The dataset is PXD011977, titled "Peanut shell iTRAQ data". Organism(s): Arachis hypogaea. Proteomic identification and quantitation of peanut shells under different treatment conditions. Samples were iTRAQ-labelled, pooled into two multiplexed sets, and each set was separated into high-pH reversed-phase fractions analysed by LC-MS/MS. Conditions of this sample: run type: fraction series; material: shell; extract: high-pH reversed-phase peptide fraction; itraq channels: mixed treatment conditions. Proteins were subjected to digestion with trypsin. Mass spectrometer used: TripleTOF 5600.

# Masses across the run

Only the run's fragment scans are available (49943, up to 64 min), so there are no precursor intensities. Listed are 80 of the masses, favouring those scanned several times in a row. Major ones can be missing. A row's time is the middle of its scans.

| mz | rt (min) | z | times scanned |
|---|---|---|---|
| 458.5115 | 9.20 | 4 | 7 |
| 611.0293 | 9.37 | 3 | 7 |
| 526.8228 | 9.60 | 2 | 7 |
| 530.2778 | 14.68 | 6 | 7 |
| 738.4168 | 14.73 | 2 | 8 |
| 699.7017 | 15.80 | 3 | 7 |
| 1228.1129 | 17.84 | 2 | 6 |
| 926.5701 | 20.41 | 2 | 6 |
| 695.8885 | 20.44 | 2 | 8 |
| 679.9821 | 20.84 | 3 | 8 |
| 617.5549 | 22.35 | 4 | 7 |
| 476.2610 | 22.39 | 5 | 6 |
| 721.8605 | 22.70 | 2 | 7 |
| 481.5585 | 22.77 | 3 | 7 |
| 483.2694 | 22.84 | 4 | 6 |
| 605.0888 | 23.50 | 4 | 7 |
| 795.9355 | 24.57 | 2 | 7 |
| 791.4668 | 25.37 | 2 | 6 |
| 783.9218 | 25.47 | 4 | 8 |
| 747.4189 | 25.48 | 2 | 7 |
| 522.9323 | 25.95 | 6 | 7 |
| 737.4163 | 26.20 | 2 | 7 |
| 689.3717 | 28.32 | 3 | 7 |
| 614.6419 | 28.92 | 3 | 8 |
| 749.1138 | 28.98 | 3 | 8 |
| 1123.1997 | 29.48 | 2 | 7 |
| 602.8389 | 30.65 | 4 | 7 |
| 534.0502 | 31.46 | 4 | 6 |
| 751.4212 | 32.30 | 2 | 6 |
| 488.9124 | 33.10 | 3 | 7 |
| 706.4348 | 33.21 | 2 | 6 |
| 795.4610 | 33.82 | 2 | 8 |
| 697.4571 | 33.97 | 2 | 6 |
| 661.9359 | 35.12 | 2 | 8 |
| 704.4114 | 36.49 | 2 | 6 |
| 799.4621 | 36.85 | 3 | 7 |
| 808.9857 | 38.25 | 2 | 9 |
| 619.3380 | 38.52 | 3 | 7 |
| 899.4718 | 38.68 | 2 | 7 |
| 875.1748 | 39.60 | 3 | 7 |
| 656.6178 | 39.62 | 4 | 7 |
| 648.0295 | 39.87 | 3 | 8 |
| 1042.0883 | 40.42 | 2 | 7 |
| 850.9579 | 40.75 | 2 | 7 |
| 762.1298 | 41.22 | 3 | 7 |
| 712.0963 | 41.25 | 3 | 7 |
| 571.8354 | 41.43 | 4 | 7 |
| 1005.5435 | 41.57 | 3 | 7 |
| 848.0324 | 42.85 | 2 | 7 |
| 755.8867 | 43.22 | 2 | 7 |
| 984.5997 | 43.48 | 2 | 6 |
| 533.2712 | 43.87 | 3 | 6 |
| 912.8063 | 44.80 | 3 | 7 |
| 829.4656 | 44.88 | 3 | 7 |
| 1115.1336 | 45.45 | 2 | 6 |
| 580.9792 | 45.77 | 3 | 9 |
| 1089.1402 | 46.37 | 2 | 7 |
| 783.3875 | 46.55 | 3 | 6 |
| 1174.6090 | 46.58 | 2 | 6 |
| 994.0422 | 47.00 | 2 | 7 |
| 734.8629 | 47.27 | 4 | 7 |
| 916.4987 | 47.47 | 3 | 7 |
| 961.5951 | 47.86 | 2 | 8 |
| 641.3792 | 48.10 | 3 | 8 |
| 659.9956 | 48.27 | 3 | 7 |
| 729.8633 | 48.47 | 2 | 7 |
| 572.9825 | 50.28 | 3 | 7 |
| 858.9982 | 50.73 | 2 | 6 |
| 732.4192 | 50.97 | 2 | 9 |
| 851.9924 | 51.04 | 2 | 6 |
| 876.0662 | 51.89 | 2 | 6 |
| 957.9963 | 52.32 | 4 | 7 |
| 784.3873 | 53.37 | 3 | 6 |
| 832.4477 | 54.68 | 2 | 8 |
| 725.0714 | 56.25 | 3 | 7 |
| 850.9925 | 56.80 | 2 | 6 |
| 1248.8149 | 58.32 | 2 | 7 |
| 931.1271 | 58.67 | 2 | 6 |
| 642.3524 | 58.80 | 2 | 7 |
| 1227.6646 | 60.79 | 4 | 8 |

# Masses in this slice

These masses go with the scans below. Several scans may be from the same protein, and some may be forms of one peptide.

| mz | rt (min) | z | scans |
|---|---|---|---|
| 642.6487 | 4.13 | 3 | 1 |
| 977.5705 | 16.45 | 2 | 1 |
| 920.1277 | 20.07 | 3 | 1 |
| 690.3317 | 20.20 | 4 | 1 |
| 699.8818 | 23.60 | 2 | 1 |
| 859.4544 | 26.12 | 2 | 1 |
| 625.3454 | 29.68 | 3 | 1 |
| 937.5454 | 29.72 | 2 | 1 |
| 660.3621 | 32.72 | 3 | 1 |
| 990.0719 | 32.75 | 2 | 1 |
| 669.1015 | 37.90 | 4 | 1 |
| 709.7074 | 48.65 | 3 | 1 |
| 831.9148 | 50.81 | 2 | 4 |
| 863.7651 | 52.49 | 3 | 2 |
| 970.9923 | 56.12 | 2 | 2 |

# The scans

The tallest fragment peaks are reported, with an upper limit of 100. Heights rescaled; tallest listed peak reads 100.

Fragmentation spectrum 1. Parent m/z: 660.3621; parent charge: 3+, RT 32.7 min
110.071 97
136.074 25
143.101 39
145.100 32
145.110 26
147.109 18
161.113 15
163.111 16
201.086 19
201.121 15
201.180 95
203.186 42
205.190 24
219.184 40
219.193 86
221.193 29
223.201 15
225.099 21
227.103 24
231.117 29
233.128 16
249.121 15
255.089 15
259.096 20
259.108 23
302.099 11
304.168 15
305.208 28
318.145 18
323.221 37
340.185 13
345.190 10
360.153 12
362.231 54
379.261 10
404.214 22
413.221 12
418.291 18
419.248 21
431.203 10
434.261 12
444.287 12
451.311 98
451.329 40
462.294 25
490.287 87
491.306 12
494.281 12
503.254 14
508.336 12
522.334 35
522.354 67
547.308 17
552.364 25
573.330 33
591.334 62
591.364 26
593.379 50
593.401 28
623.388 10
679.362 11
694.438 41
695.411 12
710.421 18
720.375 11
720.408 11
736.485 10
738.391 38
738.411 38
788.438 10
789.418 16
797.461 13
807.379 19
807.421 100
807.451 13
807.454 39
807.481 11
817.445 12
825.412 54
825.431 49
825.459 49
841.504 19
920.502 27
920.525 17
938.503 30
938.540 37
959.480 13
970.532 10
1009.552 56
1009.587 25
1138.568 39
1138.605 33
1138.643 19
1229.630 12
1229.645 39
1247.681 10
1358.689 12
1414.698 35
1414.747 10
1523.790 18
Labelled peaks: 451.311: y1 +K[iTRAQ8plex] | 522.354: y2 +A | 593.401: y3 +A | 694.438: y4 +T | 841.504: y5 +F | 970.532: y6 +E | 362.231: b1 +[iTRAQ8plex]-G | 490.287: b2 +Q | 591.334: b3 +T | 738.411: b4 +F | 825.431: b5 +S | 938.540: b6 +L | 1009.552: b7 +A | 1138.605: b8 +E | 573.330: b3-H2O | 720.408: b4-H2O | 807.421: b5-H2O | 920.525: b6-H2O | 462.294: a2 | 305.208: intact tag
Plausible peptides:
1) [iTRAQ8plex]-GQTFSLAEFTAAK[iTRAQ8plex], 0.99
Source protein: Magnesium transporter (Ahy_A03g016453, A0A445E3B7)

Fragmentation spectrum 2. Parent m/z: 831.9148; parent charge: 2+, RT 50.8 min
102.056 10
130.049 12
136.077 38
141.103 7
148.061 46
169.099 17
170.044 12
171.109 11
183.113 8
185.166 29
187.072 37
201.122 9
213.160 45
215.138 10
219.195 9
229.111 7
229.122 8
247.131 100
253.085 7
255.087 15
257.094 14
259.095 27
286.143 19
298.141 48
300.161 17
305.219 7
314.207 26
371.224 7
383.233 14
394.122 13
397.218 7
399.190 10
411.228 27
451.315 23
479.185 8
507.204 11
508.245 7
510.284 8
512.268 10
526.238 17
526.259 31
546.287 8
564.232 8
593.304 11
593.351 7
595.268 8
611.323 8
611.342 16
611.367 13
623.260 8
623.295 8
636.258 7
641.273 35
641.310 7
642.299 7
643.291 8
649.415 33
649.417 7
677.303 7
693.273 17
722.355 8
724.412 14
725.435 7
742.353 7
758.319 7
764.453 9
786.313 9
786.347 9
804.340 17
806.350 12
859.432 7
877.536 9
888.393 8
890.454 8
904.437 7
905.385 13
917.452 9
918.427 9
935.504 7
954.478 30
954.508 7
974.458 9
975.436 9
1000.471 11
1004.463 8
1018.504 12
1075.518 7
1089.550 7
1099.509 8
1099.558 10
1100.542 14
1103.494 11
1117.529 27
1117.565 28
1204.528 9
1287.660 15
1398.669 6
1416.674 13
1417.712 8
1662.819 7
Labelled peaks: 148.061: y1 +E | 247.131: y2 +V | 546.287: y5 +LGE | 213.160: b2 +VL | 314.207: b3 +T | 611.342: b6 +PAE | 724.412: b7 +I | 954.478: b9 +DD | 1117.529: b10 +Y | 1287.660: b12 +LG | 1416.674: b13 +E | 130.049: y1-H2O | 229.122: y2-H2O | 806.350: y7-H2O | 1099.509: b10-H2O | 1398.669: b13-H2O | 185.166: a2 | 1089.550: a10 | 1662.819: prec | 286.143: int(GEV) | 298.141: int(PAE) | 383.233: int(LTPA) | 399.190: int(TPAE) | 411.228: int(PAEI) | 102.056: imm. E | 136.077: imm. Y
Plausible peptides:
1) VLTPAEIDDYLGEVE, 0.99
Source protein: Proteasome alpha-type subunits domain-containing protein (Ahy_A07g036828, A0A445CH21)

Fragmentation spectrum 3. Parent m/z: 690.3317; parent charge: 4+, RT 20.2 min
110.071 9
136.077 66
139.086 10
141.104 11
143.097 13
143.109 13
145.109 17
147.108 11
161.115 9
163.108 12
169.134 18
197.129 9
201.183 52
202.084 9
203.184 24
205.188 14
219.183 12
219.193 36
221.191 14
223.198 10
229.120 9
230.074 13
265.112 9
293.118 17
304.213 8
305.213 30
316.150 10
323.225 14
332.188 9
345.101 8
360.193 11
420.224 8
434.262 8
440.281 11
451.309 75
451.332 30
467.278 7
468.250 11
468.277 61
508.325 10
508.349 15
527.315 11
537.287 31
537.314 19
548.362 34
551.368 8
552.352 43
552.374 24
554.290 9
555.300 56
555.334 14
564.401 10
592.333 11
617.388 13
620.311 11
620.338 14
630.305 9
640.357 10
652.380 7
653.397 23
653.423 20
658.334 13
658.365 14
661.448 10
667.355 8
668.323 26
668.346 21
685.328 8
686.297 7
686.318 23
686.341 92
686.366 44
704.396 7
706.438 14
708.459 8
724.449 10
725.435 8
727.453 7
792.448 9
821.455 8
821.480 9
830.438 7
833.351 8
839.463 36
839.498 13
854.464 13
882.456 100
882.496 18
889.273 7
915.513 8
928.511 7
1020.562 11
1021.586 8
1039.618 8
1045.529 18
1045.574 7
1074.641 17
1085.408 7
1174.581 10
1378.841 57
Labelled peaks: 451.309: y1 +K[iTRAQ8plex] | 552.374: y2 +T | 653.423: y3 +T | 724.449: y4 +A | 839.463: y5 +D | 468.277: b1 +[iTRAQ8plex]-Y | 555.300: b2 +S | 686.341: b3 +M | 882.456: b5 +PV | 1045.529: b6 +Y | 1174.581: b7 +E | 706.438: y4-H2O | 821.455: y5-H2O | 1021.586: y7-H2O | 537.287: b2-H2O | 668.346: b3-H2O | 440.281: a1 | 527.315: a2 | 658.365: a3 | 316.150: int(SID) | 345.101: int(NDD) | 360.193: int(PVY) | 136.077: imm. Y | 305.213: intact tag
Plausible peptides:
1) [iTRAQ8plex]-YSMPVYENDDNSSIDATTK[iTRAQ8plex], 0.99
Source protein: Ubiquitin carboxyl-terminal hydrolase (Ahy_A08g040170, A0A445BYR5)

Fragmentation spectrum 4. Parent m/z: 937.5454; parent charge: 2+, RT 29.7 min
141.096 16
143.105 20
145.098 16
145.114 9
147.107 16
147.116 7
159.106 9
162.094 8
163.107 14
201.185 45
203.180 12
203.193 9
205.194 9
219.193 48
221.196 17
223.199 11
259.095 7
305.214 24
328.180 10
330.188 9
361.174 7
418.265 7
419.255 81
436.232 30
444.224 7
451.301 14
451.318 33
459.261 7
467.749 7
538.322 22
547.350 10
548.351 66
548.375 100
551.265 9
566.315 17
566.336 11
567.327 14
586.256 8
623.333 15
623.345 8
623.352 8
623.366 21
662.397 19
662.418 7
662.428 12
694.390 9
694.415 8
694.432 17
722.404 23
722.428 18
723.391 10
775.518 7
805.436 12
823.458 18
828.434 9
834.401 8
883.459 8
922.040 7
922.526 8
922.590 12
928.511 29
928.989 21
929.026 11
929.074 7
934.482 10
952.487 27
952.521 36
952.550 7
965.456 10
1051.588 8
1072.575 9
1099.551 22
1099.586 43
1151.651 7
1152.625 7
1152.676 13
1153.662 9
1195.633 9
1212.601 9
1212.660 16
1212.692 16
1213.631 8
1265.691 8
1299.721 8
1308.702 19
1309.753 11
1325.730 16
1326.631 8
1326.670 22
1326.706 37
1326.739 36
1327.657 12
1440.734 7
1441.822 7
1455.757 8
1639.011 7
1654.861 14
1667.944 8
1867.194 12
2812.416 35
Labelled peaks: 451.318: y1 +K[iTRAQ8plex] | 548.375: y2 +P | 662.418: y3 +N | 1152.676: y7 | 419.255: b1 +[iTRAQ8plex]-N | 566.315: b2 +F | 623.345: b3 +G | 722.404: b4 +V | 823.458: b5 +T | 952.521: b6 +E | 1099.586: b7 +F | 1212.660: b8 +I | 1326.706: b9 +N | 805.436: b5-H2O | 934.482: b6-H2O | 1195.633: b8-NH3 | 1308.702: b9-H2O | 538.322: a2 | 928.511: prec-H2O 2+ | 929.026: prec-NH3 2+ | 305.214: intact tag
Plausible peptides:
1) [iTRAQ8plex]-NFGVTEFINPK[iTRAQ8plex], 0.99
Source protein: S-(hydroxymethyl)glutathione dehydrogenase (Ahy_B02g058895, A0A445AFM7)

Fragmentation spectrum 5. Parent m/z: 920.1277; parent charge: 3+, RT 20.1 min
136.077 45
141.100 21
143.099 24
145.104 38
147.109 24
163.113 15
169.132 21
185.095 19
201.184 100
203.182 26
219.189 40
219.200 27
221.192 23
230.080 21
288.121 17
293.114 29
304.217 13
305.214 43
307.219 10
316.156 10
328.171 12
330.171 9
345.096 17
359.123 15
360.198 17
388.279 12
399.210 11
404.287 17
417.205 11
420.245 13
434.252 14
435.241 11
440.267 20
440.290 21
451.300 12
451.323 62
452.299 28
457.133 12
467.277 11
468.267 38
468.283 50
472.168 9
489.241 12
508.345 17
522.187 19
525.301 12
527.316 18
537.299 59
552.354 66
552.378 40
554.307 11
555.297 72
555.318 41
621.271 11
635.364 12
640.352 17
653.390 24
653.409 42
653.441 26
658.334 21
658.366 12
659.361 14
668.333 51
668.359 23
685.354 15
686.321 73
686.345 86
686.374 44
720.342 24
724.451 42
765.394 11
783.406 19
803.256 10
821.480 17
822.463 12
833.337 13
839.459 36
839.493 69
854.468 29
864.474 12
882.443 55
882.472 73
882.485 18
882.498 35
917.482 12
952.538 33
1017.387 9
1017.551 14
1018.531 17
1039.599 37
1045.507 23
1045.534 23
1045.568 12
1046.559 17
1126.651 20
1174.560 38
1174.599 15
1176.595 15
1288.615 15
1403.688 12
Same neutral mass as scan 3, in a different charge state and at about the same time. Shared peaks include that scan's b1, b3, b5, b6, b7, y3 and y4.
Labelled peaks: 451.323: y1 +K[iTRAQ8plex] | 653.409: y3 +TT | 724.451: y4 +A | 839.493: y5 +D | 420.245: y5 2+ | 1039.599: y7 +SI | 468.283: b1 +[iTRAQ8plex]-Y | 555.318: b2 +S | 686.345: b3 +M | 783.406: b4 +P | 882.472: b5 +V | 1045.534: b6 +Y | 1174.560: b7 +E | 1288.615: b8 +N | 821.480: y5-H2O | 822.463: y5-NH3 | 468.267: y6-NH3 2+ | 555.297: y8-NH3 2+ | 537.299: b2-H2O | 668.333: b3-H2O | 765.394: b4-H2O | 864.474: b5-H2O | 527.316: a2 | 658.366: a3 | 288.121: int(DAT) | 328.171: int(MPV) | 359.123: int(END) | 522.187: int(YEND) | 136.077: imm. Y | 305.214: intact tag
Plausible peptides:
1) [iTRAQ8plex]-YSMPVYENDDNSSIDATTK[iTRAQ8plex], 0.99
Source protein: Ubiquitin carboxyl-terminal hydrolase (Ahy_A08g040170, A0A445BYR5)

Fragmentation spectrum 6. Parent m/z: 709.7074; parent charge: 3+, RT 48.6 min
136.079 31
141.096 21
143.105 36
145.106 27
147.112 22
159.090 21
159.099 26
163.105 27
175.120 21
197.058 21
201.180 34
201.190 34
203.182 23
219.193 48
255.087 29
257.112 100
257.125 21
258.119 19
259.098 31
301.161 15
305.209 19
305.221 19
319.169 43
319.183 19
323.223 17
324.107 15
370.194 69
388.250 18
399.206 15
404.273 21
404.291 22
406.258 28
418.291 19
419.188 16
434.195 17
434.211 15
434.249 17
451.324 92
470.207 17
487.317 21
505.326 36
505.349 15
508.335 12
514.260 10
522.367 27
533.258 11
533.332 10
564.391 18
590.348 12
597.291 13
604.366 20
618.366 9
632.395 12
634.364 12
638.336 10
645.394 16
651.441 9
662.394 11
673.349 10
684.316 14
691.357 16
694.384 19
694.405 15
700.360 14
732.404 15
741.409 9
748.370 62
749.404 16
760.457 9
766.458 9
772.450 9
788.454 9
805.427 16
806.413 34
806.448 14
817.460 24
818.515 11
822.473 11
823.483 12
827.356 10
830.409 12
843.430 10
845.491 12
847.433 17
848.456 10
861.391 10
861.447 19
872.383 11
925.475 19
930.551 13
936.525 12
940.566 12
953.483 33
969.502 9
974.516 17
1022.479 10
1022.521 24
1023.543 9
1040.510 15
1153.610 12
Labelled peaks: 175.120: y1 +R | 319.169: y3 +GS | 434.195: y4 +N[Deamidated] | 533.258: y5 +V | 861.447: y8 +LSQ | 974.516: y9 +L | 404.273: b1 +[iTRAQ8plex]-V | 505.326: b2 +T | 634.364: b3 +E | 749.404: b4 +D | 806.413: b5 +G | 953.483: b6 +F | 1040.510: b7 +S | 1153.610: b8 +L | 301.161: y3-H2O | 843.430: y8-H2O | 487.317: b2-H2O | 1022.521: b7-H2O | 305.209: intact tag
Plausible peptides:
1) [iTRAQ8plex]-VTEDGFSLLLSQVN[Deamidated]GSR, 0.99
Source protein: Strictosidine synthase conserved region domain-containing protein (Ahy_A03g013770, A0A445DW73)

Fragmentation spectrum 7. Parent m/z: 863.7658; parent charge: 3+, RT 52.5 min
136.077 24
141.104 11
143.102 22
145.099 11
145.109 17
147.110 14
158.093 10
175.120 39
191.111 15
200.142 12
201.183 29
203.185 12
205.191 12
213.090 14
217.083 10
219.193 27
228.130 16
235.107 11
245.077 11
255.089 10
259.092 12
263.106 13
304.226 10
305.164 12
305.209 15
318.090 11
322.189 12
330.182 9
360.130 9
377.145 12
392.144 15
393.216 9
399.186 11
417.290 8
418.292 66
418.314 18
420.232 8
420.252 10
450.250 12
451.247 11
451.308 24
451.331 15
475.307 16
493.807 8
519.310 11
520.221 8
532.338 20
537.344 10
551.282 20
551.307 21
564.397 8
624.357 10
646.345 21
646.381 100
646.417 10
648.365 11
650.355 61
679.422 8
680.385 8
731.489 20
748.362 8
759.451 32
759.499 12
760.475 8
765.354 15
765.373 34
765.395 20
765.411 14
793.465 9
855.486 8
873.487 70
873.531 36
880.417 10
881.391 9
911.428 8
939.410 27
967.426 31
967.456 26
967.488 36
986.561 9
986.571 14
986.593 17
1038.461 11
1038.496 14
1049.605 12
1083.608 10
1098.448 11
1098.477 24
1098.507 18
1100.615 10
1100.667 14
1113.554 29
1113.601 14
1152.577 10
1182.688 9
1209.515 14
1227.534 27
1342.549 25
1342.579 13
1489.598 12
Labelled peaks: 175.120: y1 +R | 322.189: y2 +F | 450.250: y4 +GA | 650.355: y6 +VT | 765.395: y7 +D | 880.417: y8 +D | 967.456: y9 +S | 1098.477: y10 +M | 1227.534: y11 +E | 1342.549: y12 +D | 1489.598: y13 +F | 418.292: b1 +[iTRAQ8plex]-I | 532.338: b3 +GG | 646.381: b4 +N | 986.593: b7 +INL | 1100.615: b8 +N | 158.093: y1-NH3 | 305.164: y2-NH3 | 748.362: y7-NH3 | 1209.515: y11-H2O | 855.486: b6-H2O | 1083.608: b8-NH3 | 377.145: int(NFD) | 392.144: int(FDE)
Plausible peptides:
1) [iTRAQ8plex]-IGGNINLNFDEMSDDVTGAFR, 0.99
Source protein: Uncharacterized protein (Ahy_A07g036308, A0A445CFT0)

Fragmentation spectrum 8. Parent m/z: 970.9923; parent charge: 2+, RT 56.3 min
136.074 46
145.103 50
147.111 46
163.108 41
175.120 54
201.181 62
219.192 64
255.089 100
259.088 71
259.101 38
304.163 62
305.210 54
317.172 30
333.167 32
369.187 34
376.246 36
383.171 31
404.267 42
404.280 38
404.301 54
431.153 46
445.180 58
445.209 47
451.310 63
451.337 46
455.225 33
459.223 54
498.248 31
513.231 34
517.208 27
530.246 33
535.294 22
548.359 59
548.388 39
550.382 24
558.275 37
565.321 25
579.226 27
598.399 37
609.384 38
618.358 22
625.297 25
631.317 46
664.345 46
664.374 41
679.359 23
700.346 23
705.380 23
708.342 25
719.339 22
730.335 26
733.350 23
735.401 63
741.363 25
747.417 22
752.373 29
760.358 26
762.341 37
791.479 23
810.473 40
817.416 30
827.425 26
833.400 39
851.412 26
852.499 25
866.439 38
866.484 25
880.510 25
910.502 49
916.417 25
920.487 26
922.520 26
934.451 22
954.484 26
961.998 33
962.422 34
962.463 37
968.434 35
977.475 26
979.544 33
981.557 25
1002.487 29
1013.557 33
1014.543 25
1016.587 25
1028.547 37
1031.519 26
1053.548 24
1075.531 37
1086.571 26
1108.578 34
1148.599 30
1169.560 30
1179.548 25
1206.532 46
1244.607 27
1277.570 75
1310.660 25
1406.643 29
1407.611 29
Labelled peaks: 175.120: y1 +R | 304.163: y2 +E | 631.317: y5 +TPE | 762.341: y6 +M | 833.400: y7 +A | 962.422: y8 +E | 1075.531: y9 +I | 1206.532: y10 +M | 1277.570: y11 +A | 1406.643: y12 +E | 404.280: b1 +[iTRAQ8plex]-V | 664.374: b3 +ME | 735.401: b4 +A | 866.439: b5 +M | 979.544: b6 +I | 1108.578: b7 +E | 1310.660: b9 +AM | 513.231: y4-NH3 | 962.463: prec-NH3 2+
Plausible peptides:
1) [iTRAQ8plex]-VMEAMIEAMTPEER, 0.99
Source protein: signal-recognition-particle GTPase (Ahy_A06g028200, A0A445CQI5)

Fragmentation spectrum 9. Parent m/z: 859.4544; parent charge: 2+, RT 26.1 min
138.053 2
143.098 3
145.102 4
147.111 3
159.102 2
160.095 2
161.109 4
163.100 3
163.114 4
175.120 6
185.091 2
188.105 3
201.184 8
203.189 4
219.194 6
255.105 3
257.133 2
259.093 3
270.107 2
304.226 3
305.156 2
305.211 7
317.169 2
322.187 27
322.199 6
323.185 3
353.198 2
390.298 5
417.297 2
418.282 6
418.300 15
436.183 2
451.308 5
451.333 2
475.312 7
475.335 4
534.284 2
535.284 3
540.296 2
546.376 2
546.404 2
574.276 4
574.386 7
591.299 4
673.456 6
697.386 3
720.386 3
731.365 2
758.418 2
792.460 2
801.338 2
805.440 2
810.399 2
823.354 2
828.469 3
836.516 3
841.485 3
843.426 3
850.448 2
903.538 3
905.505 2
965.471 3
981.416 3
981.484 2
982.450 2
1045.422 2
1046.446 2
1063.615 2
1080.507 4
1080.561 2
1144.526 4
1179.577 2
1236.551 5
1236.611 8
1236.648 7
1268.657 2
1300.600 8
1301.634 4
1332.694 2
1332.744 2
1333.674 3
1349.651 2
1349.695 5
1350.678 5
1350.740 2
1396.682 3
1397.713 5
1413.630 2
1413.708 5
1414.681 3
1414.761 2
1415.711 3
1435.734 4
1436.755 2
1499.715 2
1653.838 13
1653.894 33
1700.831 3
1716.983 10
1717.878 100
Labelled peaks: 175.120: y1 +R | 322.187: y2 +F | 591.299: y5 +GPD | 1045.422: y9 | 1144.526: y10 +V | 1300.600: y12 +GV | 418.300: b1 +[iTRAQ8plex]-I | 475.312: b2 +G | 574.386: b3 +V | 673.456: b4 +V | 836.516: b5 +Y | 1396.682: b11 | 305.156: y2-NH3 | 1080.507: y10-CH4SO | 1179.577: y11-CH4SO | 1063.615: b8-CH4SO | 390.298: a1 | 850.448: prec-H2O 2+ | 1717.878: prec | 305.211: intact tag
Plausible peptides:
1) [iTRAQ8plex]-IGVVYSGM[Oxidation]GPDFR, 0.99
Source protein: Proteasome alpha-type subunits domain-containing protein (Ahy_A07g036828, A0A445CH21)

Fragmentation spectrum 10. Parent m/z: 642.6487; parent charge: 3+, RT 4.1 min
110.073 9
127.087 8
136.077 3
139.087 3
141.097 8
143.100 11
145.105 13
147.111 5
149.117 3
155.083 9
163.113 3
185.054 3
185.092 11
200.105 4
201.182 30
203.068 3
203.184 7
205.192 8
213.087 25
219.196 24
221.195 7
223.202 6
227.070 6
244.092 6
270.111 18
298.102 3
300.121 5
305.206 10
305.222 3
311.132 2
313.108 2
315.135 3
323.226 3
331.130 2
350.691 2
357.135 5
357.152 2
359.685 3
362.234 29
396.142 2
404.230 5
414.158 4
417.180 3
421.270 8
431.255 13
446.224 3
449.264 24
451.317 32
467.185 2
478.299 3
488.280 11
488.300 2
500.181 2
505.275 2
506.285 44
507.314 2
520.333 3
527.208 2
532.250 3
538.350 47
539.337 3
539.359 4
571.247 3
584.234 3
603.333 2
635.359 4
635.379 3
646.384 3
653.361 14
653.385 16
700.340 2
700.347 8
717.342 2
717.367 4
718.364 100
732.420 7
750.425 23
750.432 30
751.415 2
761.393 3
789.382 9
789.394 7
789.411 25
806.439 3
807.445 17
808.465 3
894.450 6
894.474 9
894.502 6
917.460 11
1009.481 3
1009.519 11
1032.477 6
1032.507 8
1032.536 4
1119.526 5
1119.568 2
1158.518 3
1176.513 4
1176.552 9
Labelled peaks: 451.317: y1 +K[iTRAQ8plex] | 538.350: y2 +S | 653.385: y3 +D | 750.432: y4 +P | 807.445: y5 +G | 404.230: y5 2+ | 894.474: y6 +S | 1009.519: y7 +D | 362.234: b1 +[iTRAQ8plex]-G | 449.264: b2 +S | 506.285: b3 +G | 603.333: b4 +P | 718.364: b5 +D | 789.411: b6 +A | 917.460: b7 +Q | 1032.477: b8 +D | 1119.526: b9 +S | 1176.552: b10 +G | 520.333: y2-H2O | 635.359: y3-H2O | 732.420: y4-H2O | 1119.568: y8-H2O | 431.255: b2-H2O | 488.280: b3-H2O | 700.347: b5-H2O | 1158.518: b10-H2O | 421.270: a2 | 478.299: a3 | 185.054: int(DS-H2O) | 185.092: int(PD-CO) | 200.105: int(AQ) | 203.068: int(DS) | 213.087: int(PD) | 244.092: int(QD) | 527.208: int(PDAQD)
Plausible peptides:
1) [iTRAQ8plex]-GSGPDAQDSGPDSK[iTRAQ8plex], 0.99
Source protein: Uncharacterized protein (Ahy_A07g037359, A0A445CIH8)

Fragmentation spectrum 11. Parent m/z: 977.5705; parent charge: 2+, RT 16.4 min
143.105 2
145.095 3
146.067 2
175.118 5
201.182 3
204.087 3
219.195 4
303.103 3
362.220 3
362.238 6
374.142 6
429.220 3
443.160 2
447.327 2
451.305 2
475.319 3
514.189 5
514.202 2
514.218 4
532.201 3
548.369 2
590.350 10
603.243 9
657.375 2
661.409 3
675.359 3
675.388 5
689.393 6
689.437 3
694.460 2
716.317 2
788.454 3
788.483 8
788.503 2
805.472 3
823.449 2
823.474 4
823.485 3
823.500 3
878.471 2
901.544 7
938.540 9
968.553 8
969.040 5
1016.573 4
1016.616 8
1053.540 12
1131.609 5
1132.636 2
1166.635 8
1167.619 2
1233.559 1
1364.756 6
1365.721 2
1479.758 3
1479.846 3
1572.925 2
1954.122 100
Labelled peaks: 175.118: y1 +R | 694.460: y3 +SK[iTRAQ8plex] | 823.500: y4 +E | 1053.540: y6 +N[Deamidated]D | 1166.635: y7 +L | 1364.756: y9 +VV | 362.238: b1 +[iTRAQ8plex]-G | 475.319: b2 +I | 590.350: b3 +D | 788.483: b5 +VV | 1016.573: b7 +LN[Deamidated] | 1131.609: b8 +D | 805.472: y4-H2O | 447.327: a2 | 968.553: prec-H2O 2+ | 969.040: prec-NH3 2+
Plausible peptides:
1) [iTRAQ8plex]-GIDVVLN[Deamidated]DESK[iTRAQ8plex]R, 0.90
Source protein: Uncharacterized protein (Ahy_A07g037359, A0A445CIH8)

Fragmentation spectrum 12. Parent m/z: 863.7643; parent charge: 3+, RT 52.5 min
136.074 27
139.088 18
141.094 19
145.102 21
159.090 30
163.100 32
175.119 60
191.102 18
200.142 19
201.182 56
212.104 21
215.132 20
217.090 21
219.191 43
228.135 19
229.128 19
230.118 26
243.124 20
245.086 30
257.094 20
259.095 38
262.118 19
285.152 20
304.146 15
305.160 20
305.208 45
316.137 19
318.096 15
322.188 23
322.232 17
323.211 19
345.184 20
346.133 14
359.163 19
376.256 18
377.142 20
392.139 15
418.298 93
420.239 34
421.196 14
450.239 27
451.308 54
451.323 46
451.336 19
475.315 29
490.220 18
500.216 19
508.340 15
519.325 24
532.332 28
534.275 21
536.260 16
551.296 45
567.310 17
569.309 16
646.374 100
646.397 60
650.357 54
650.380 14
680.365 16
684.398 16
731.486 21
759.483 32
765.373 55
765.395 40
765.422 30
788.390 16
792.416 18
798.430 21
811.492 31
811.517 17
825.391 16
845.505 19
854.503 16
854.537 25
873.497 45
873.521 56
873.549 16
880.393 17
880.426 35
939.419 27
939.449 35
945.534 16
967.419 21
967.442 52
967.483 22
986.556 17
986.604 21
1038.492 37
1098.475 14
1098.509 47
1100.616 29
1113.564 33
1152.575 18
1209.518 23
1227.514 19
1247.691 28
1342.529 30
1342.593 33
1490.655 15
Same precursor as scan 7 and at about the same time. Recurring here: that scan's y4, y6, y7, y8, y9, y10, y11 and y12.
Labelled peaks: 175.119: y1 +R | 322.188: y2 +F | 450.239: y4 +GA | 551.296: y5 +T | 650.357: y6 +V | 765.395: y7 +D | 880.426: y8 +D | 967.442: y9 +S | 1098.475: y10 +M | 1227.514: y11 +E | 1342.529: y12 +D | 418.298: b1 +[iTRAQ8plex]-I | 475.315: b2 +G | 532.332: b3 +G | 646.374: b4 +N | 873.521: b6 +IN | 986.604: b7 +L | 1100.616: b8 +N | 1247.691: b9 +F | 305.160: y2-NH3 | 534.275: y5-NH3 | 1209.518: y11-H2O | 845.505: a6 | 285.152: int(GNI) | 377.142: int(NFD)
Plausible peptides:
1) [iTRAQ8plex]-IGGNINLNFDEMSDDVTGAFR, 0.99
Source protein: Uncharacterized protein (Ahy_A07g036308, A0A445CFT0)

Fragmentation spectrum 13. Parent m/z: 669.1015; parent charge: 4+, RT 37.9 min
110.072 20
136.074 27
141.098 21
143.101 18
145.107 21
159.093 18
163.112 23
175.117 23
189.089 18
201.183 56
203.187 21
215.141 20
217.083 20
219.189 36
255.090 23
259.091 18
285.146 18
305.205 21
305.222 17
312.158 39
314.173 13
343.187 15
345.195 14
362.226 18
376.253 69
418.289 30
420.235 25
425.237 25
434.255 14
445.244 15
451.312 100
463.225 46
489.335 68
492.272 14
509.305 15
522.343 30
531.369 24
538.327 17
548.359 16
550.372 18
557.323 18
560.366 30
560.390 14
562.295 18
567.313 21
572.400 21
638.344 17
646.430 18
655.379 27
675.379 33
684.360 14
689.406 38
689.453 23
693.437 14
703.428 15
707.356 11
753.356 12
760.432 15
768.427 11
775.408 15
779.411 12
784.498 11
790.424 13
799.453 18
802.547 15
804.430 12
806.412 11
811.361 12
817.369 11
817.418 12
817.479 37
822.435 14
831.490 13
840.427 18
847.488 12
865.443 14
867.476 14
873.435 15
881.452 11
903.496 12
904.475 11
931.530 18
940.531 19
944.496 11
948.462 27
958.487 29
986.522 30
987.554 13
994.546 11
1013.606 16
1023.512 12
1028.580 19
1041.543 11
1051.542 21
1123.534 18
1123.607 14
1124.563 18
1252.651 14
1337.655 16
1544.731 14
Labelled peaks: 175.117: y1 +R | 463.225: y5 | 562.295: y6 +V | 675.379: y7 +I | 804.430: y8 +E | 903.496: y9 +V | 376.253: b1 +[iTRAQ8plex]-A | 489.335: b2 +L | 560.366: b3 +A | 689.406: b4 +E | 817.479: b6 +AG | 986.522: y10-CH4SO | 799.453: b6-H2O | 1013.606: b8-H2O | 314.173: int(LAE) | 110.072: imm. H
Plausible peptides:
1) [iTRAQ8plex]-ALAEAGLTVENIHM[Oxidation]VEIVGSGSR, 0.98
Source protein: Uncharacterized protein (Ahy_A07g037359, A0A445CIH8)

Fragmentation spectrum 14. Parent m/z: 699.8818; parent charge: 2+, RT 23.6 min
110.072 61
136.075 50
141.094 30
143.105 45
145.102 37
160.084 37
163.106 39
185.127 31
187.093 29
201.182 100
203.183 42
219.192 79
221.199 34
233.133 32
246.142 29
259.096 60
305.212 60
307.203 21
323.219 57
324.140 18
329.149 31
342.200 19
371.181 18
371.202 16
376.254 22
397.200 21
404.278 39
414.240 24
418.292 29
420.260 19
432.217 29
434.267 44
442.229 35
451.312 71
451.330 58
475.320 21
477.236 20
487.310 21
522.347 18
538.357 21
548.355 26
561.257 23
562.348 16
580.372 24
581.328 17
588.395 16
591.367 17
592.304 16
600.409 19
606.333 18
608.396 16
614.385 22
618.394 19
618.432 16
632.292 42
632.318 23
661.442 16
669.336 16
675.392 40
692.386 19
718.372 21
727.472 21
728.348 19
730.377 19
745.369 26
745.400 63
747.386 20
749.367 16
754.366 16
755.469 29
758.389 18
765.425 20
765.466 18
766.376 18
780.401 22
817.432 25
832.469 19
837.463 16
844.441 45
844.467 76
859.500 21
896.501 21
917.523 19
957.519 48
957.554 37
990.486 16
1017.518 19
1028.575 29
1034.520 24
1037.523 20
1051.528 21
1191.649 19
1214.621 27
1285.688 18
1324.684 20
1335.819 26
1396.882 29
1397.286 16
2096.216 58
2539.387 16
Labelled peaks: 432.217: y4 | 561.257: y5 +E | 632.292: y6 +A | 745.369: y7 +L | 844.441: y8 +V | 957.519: y9 +I | 1028.575: y10 +A | 1214.621: y12 +AD | 1285.688: y13 +A | 185.127: b2 +LA | 442.229: b5 +ADA | 728.348: y7-NH3
Plausible peptides:
1) LAADAIVLAEGAER, 0.90
Source protein: Ubiquitin carboxyl-terminal hydrolase (Ahy_A08g040170, A0A445BYR5)

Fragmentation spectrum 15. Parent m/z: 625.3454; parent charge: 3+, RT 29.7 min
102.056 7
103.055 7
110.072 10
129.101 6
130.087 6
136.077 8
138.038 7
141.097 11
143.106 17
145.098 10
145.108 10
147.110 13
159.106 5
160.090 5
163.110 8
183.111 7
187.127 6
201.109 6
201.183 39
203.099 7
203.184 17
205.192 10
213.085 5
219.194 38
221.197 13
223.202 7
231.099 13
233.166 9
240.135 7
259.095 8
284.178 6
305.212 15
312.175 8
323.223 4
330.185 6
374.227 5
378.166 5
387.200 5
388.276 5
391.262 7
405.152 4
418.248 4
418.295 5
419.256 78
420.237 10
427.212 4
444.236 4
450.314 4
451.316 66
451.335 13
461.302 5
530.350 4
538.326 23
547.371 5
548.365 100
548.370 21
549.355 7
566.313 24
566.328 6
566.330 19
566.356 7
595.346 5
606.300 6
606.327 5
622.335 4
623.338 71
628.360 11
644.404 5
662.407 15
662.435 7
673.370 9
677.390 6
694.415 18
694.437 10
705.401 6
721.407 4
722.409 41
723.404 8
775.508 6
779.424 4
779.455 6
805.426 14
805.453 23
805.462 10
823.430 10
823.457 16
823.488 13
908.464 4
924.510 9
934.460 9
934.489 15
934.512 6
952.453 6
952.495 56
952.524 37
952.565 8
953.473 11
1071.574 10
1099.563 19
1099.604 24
The same neutral mass as scan 4, at another charge and at about the same time. Shared peaks include that scan's b2, b3, b4, b5, b7, y1, y2 and y3.
Labelled peaks: 451.316: y1 +K[iTRAQ8plex] | 548.370: y2 +P | 662.407: y3 +N | 775.508: y4 +I | 419.256: b1 +[iTRAQ8plex]-N | 566.328: b2 +F | 623.338: b3 +G | 722.409: b4 +V | 823.457: b5 +T | 952.495: b6 +E | 1099.563: b7 +F | 644.404: y3-H2O | 606.327: b3-NH3 | 705.401: b4-NH3 | 805.453: b5-H2O | 934.489: b6-H2O | 391.262: a1 | 538.326: a2 | 595.346: a3 | 694.415: a4 | 924.510: a6 | 1071.574: a7 | 378.166: int(TEF) | 305.212: intact tag
Plausible peptides:
1) [iTRAQ8plex]-NFGVTEFINPK[iTRAQ8plex], 0.99
Source protein: S-(hydroxymethyl)glutathione dehydrogenase (Ahy_B02g058895, A0A445AFM7)

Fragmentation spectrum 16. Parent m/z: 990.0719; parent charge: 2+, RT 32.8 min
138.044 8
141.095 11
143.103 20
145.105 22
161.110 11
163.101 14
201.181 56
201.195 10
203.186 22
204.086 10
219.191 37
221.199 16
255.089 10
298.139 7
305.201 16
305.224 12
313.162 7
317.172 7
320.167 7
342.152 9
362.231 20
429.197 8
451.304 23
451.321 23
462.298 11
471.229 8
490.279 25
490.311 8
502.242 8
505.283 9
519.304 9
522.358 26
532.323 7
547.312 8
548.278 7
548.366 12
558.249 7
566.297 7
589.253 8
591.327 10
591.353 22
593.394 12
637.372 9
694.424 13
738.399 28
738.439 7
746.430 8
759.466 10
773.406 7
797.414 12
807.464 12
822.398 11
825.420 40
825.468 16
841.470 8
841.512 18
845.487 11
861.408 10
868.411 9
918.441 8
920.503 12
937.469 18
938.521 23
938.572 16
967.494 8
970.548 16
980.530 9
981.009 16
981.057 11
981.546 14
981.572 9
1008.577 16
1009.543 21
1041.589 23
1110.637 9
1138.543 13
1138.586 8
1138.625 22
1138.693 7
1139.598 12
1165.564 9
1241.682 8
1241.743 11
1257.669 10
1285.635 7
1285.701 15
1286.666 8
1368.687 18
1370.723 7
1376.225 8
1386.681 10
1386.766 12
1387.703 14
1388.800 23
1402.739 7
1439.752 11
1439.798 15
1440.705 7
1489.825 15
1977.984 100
Same neutral mass as scan 1, at another charge and at about the same time. Recurring here: scan 1's b6, b7, b8, y1, y2, y3, y5 and y6.
Labelled peaks: 451.321: y1 +K[iTRAQ8plex] | 522.358: y2 +A | 593.394: y3 +A | 841.512: y5 +FT | 970.548: y6 +E | 1041.589: y7 +A | 1241.682: y9 +SL | 1388.800: y10 +F | 1489.825: y11 +T | 362.231: b1 +[iTRAQ8plex]-G | 738.399: b4 +QTF | 938.521: b6 +SL | 1009.543: b7 +A | 1138.586: b8 +E | 920.503: b6-H2O | 1368.687: b10-H2O | 1439.752: b11-H2O | 1440.705: b11-NH3 | 462.298: a2 | 981.572: a7 | 981.057: prec-H2O 2+ | 981.546: prec-NH3 2+
Plausible peptides:
1) [iTRAQ8plex]-GQTFSLAEFTAAK[iTRAQ8plex], 0.99
Source protein: Magnesium transporter (Ahy_A03g016453, A0A445E3B7)

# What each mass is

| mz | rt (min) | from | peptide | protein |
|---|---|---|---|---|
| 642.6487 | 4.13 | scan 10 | [iTRAQ8plex]-GSGPDAQDSGPDSK[iTRAQ8plex] | Uncharacterized protein (A0A445CIH8) |
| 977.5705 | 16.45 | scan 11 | [iTRAQ8plex]-GIDVVLN[Deamidated]DESK[iTRAQ8plex]R | Uncharacterized protein (A0A445CIH8) |
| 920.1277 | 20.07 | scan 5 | [iTRAQ8plex]-YSMPVYENDDNSSIDATTK[iTRAQ8plex] | Ubiquitin carboxyl-terminal hydrolase (A0A445BYR5) |
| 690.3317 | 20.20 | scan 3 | [iTRAQ8plex]-YSMPVYENDDNSSIDATTK[iTRAQ8plex] | Ubiquitin carboxyl-terminal hydrolase (A0A445BYR5) |
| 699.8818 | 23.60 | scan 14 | LAADAIVLAEGAER | Ubiquitin carboxyl-terminal hydrolase (A0A445BYR5) |
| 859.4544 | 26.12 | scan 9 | [iTRAQ8plex]-IGVVYSGM[Oxidation]GPDFR | Proteasome alpha-type subunits domain-containing protein (A0A445CH21) |
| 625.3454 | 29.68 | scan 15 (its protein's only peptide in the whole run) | [iTRAQ8plex]-NFGVTEFINPK[iTRAQ8plex] | S-(hydroxymethyl)glutathione dehydrogenase (A0A445AFM7) (rests on one peptide) |
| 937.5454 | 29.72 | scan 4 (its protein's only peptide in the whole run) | [iTRAQ8plex]-NFGVTEFINPK[iTRAQ8plex] | S-(hydroxymethyl)glutathione dehydrogenase (A0A445AFM7) (rests on one peptide) |
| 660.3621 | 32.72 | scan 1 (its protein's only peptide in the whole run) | [iTRAQ8plex]-GQTFSLAEFTAAK[iTRAQ8plex] | Magnesium transporter (A0A445E3B7) (rests on one peptide) |
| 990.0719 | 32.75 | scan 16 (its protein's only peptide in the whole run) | [iTRAQ8plex]-GQTFSLAEFTAAK[iTRAQ8plex] | Magnesium transporter (A0A445E3B7) (rests on one peptide) |
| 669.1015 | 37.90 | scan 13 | [iTRAQ8plex]-ALAEAGLTVENIHM[Oxidation]VEIVGSGSR | Uncharacterized protein (A0A445CIH8) |
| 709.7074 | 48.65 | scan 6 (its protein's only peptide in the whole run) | [iTRAQ8plex]-VTEDGFSLLLSQVN[Deamidated]GSR | Strictosidine synthase conserved region domain-containing protein (A0A445DW73) (rests on one peptide) |
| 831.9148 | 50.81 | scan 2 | VLTPAEIDDYLGEVE | Proteasome alpha-type subunits domain-containing protein (A0A445CH21) |
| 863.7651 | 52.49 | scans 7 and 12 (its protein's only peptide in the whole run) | [iTRAQ8plex]-IGGNINLNFDEMSDDVTGAFR | Uncharacterized protein (A0A445CFT0) (rests on one peptide) |
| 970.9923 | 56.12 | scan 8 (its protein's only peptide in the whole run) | [iTRAQ8plex]-VMEAMIEAMTPEER | signal-recognition-particle GTPase (A0A445CQI5) (rests on one peptide) |

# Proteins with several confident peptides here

- Scans 2 and 9: 2 peptides of Proteasome alpha-type subunits domain-containing protein (Ahy_A07g036828, A0A445CH21). These scans cover residues 152-164 and 301-315 of its 315 residues.
- Scans 3, 5 and 14: 2 peptides of Ubiquitin carboxyl-terminal hydrolase (Ahy_A08g040170, A0A445BYR5). These scans cover residues 136-149 and 379-397 of its 810 residues.
- Scans 10, 11 and 13: 3 peptides of Uncharacterized protein (Ahy_A07g037359, A0A445CIH8). These scans cover residues 22-33, 321-343 and 405-418 of its 1769 residues.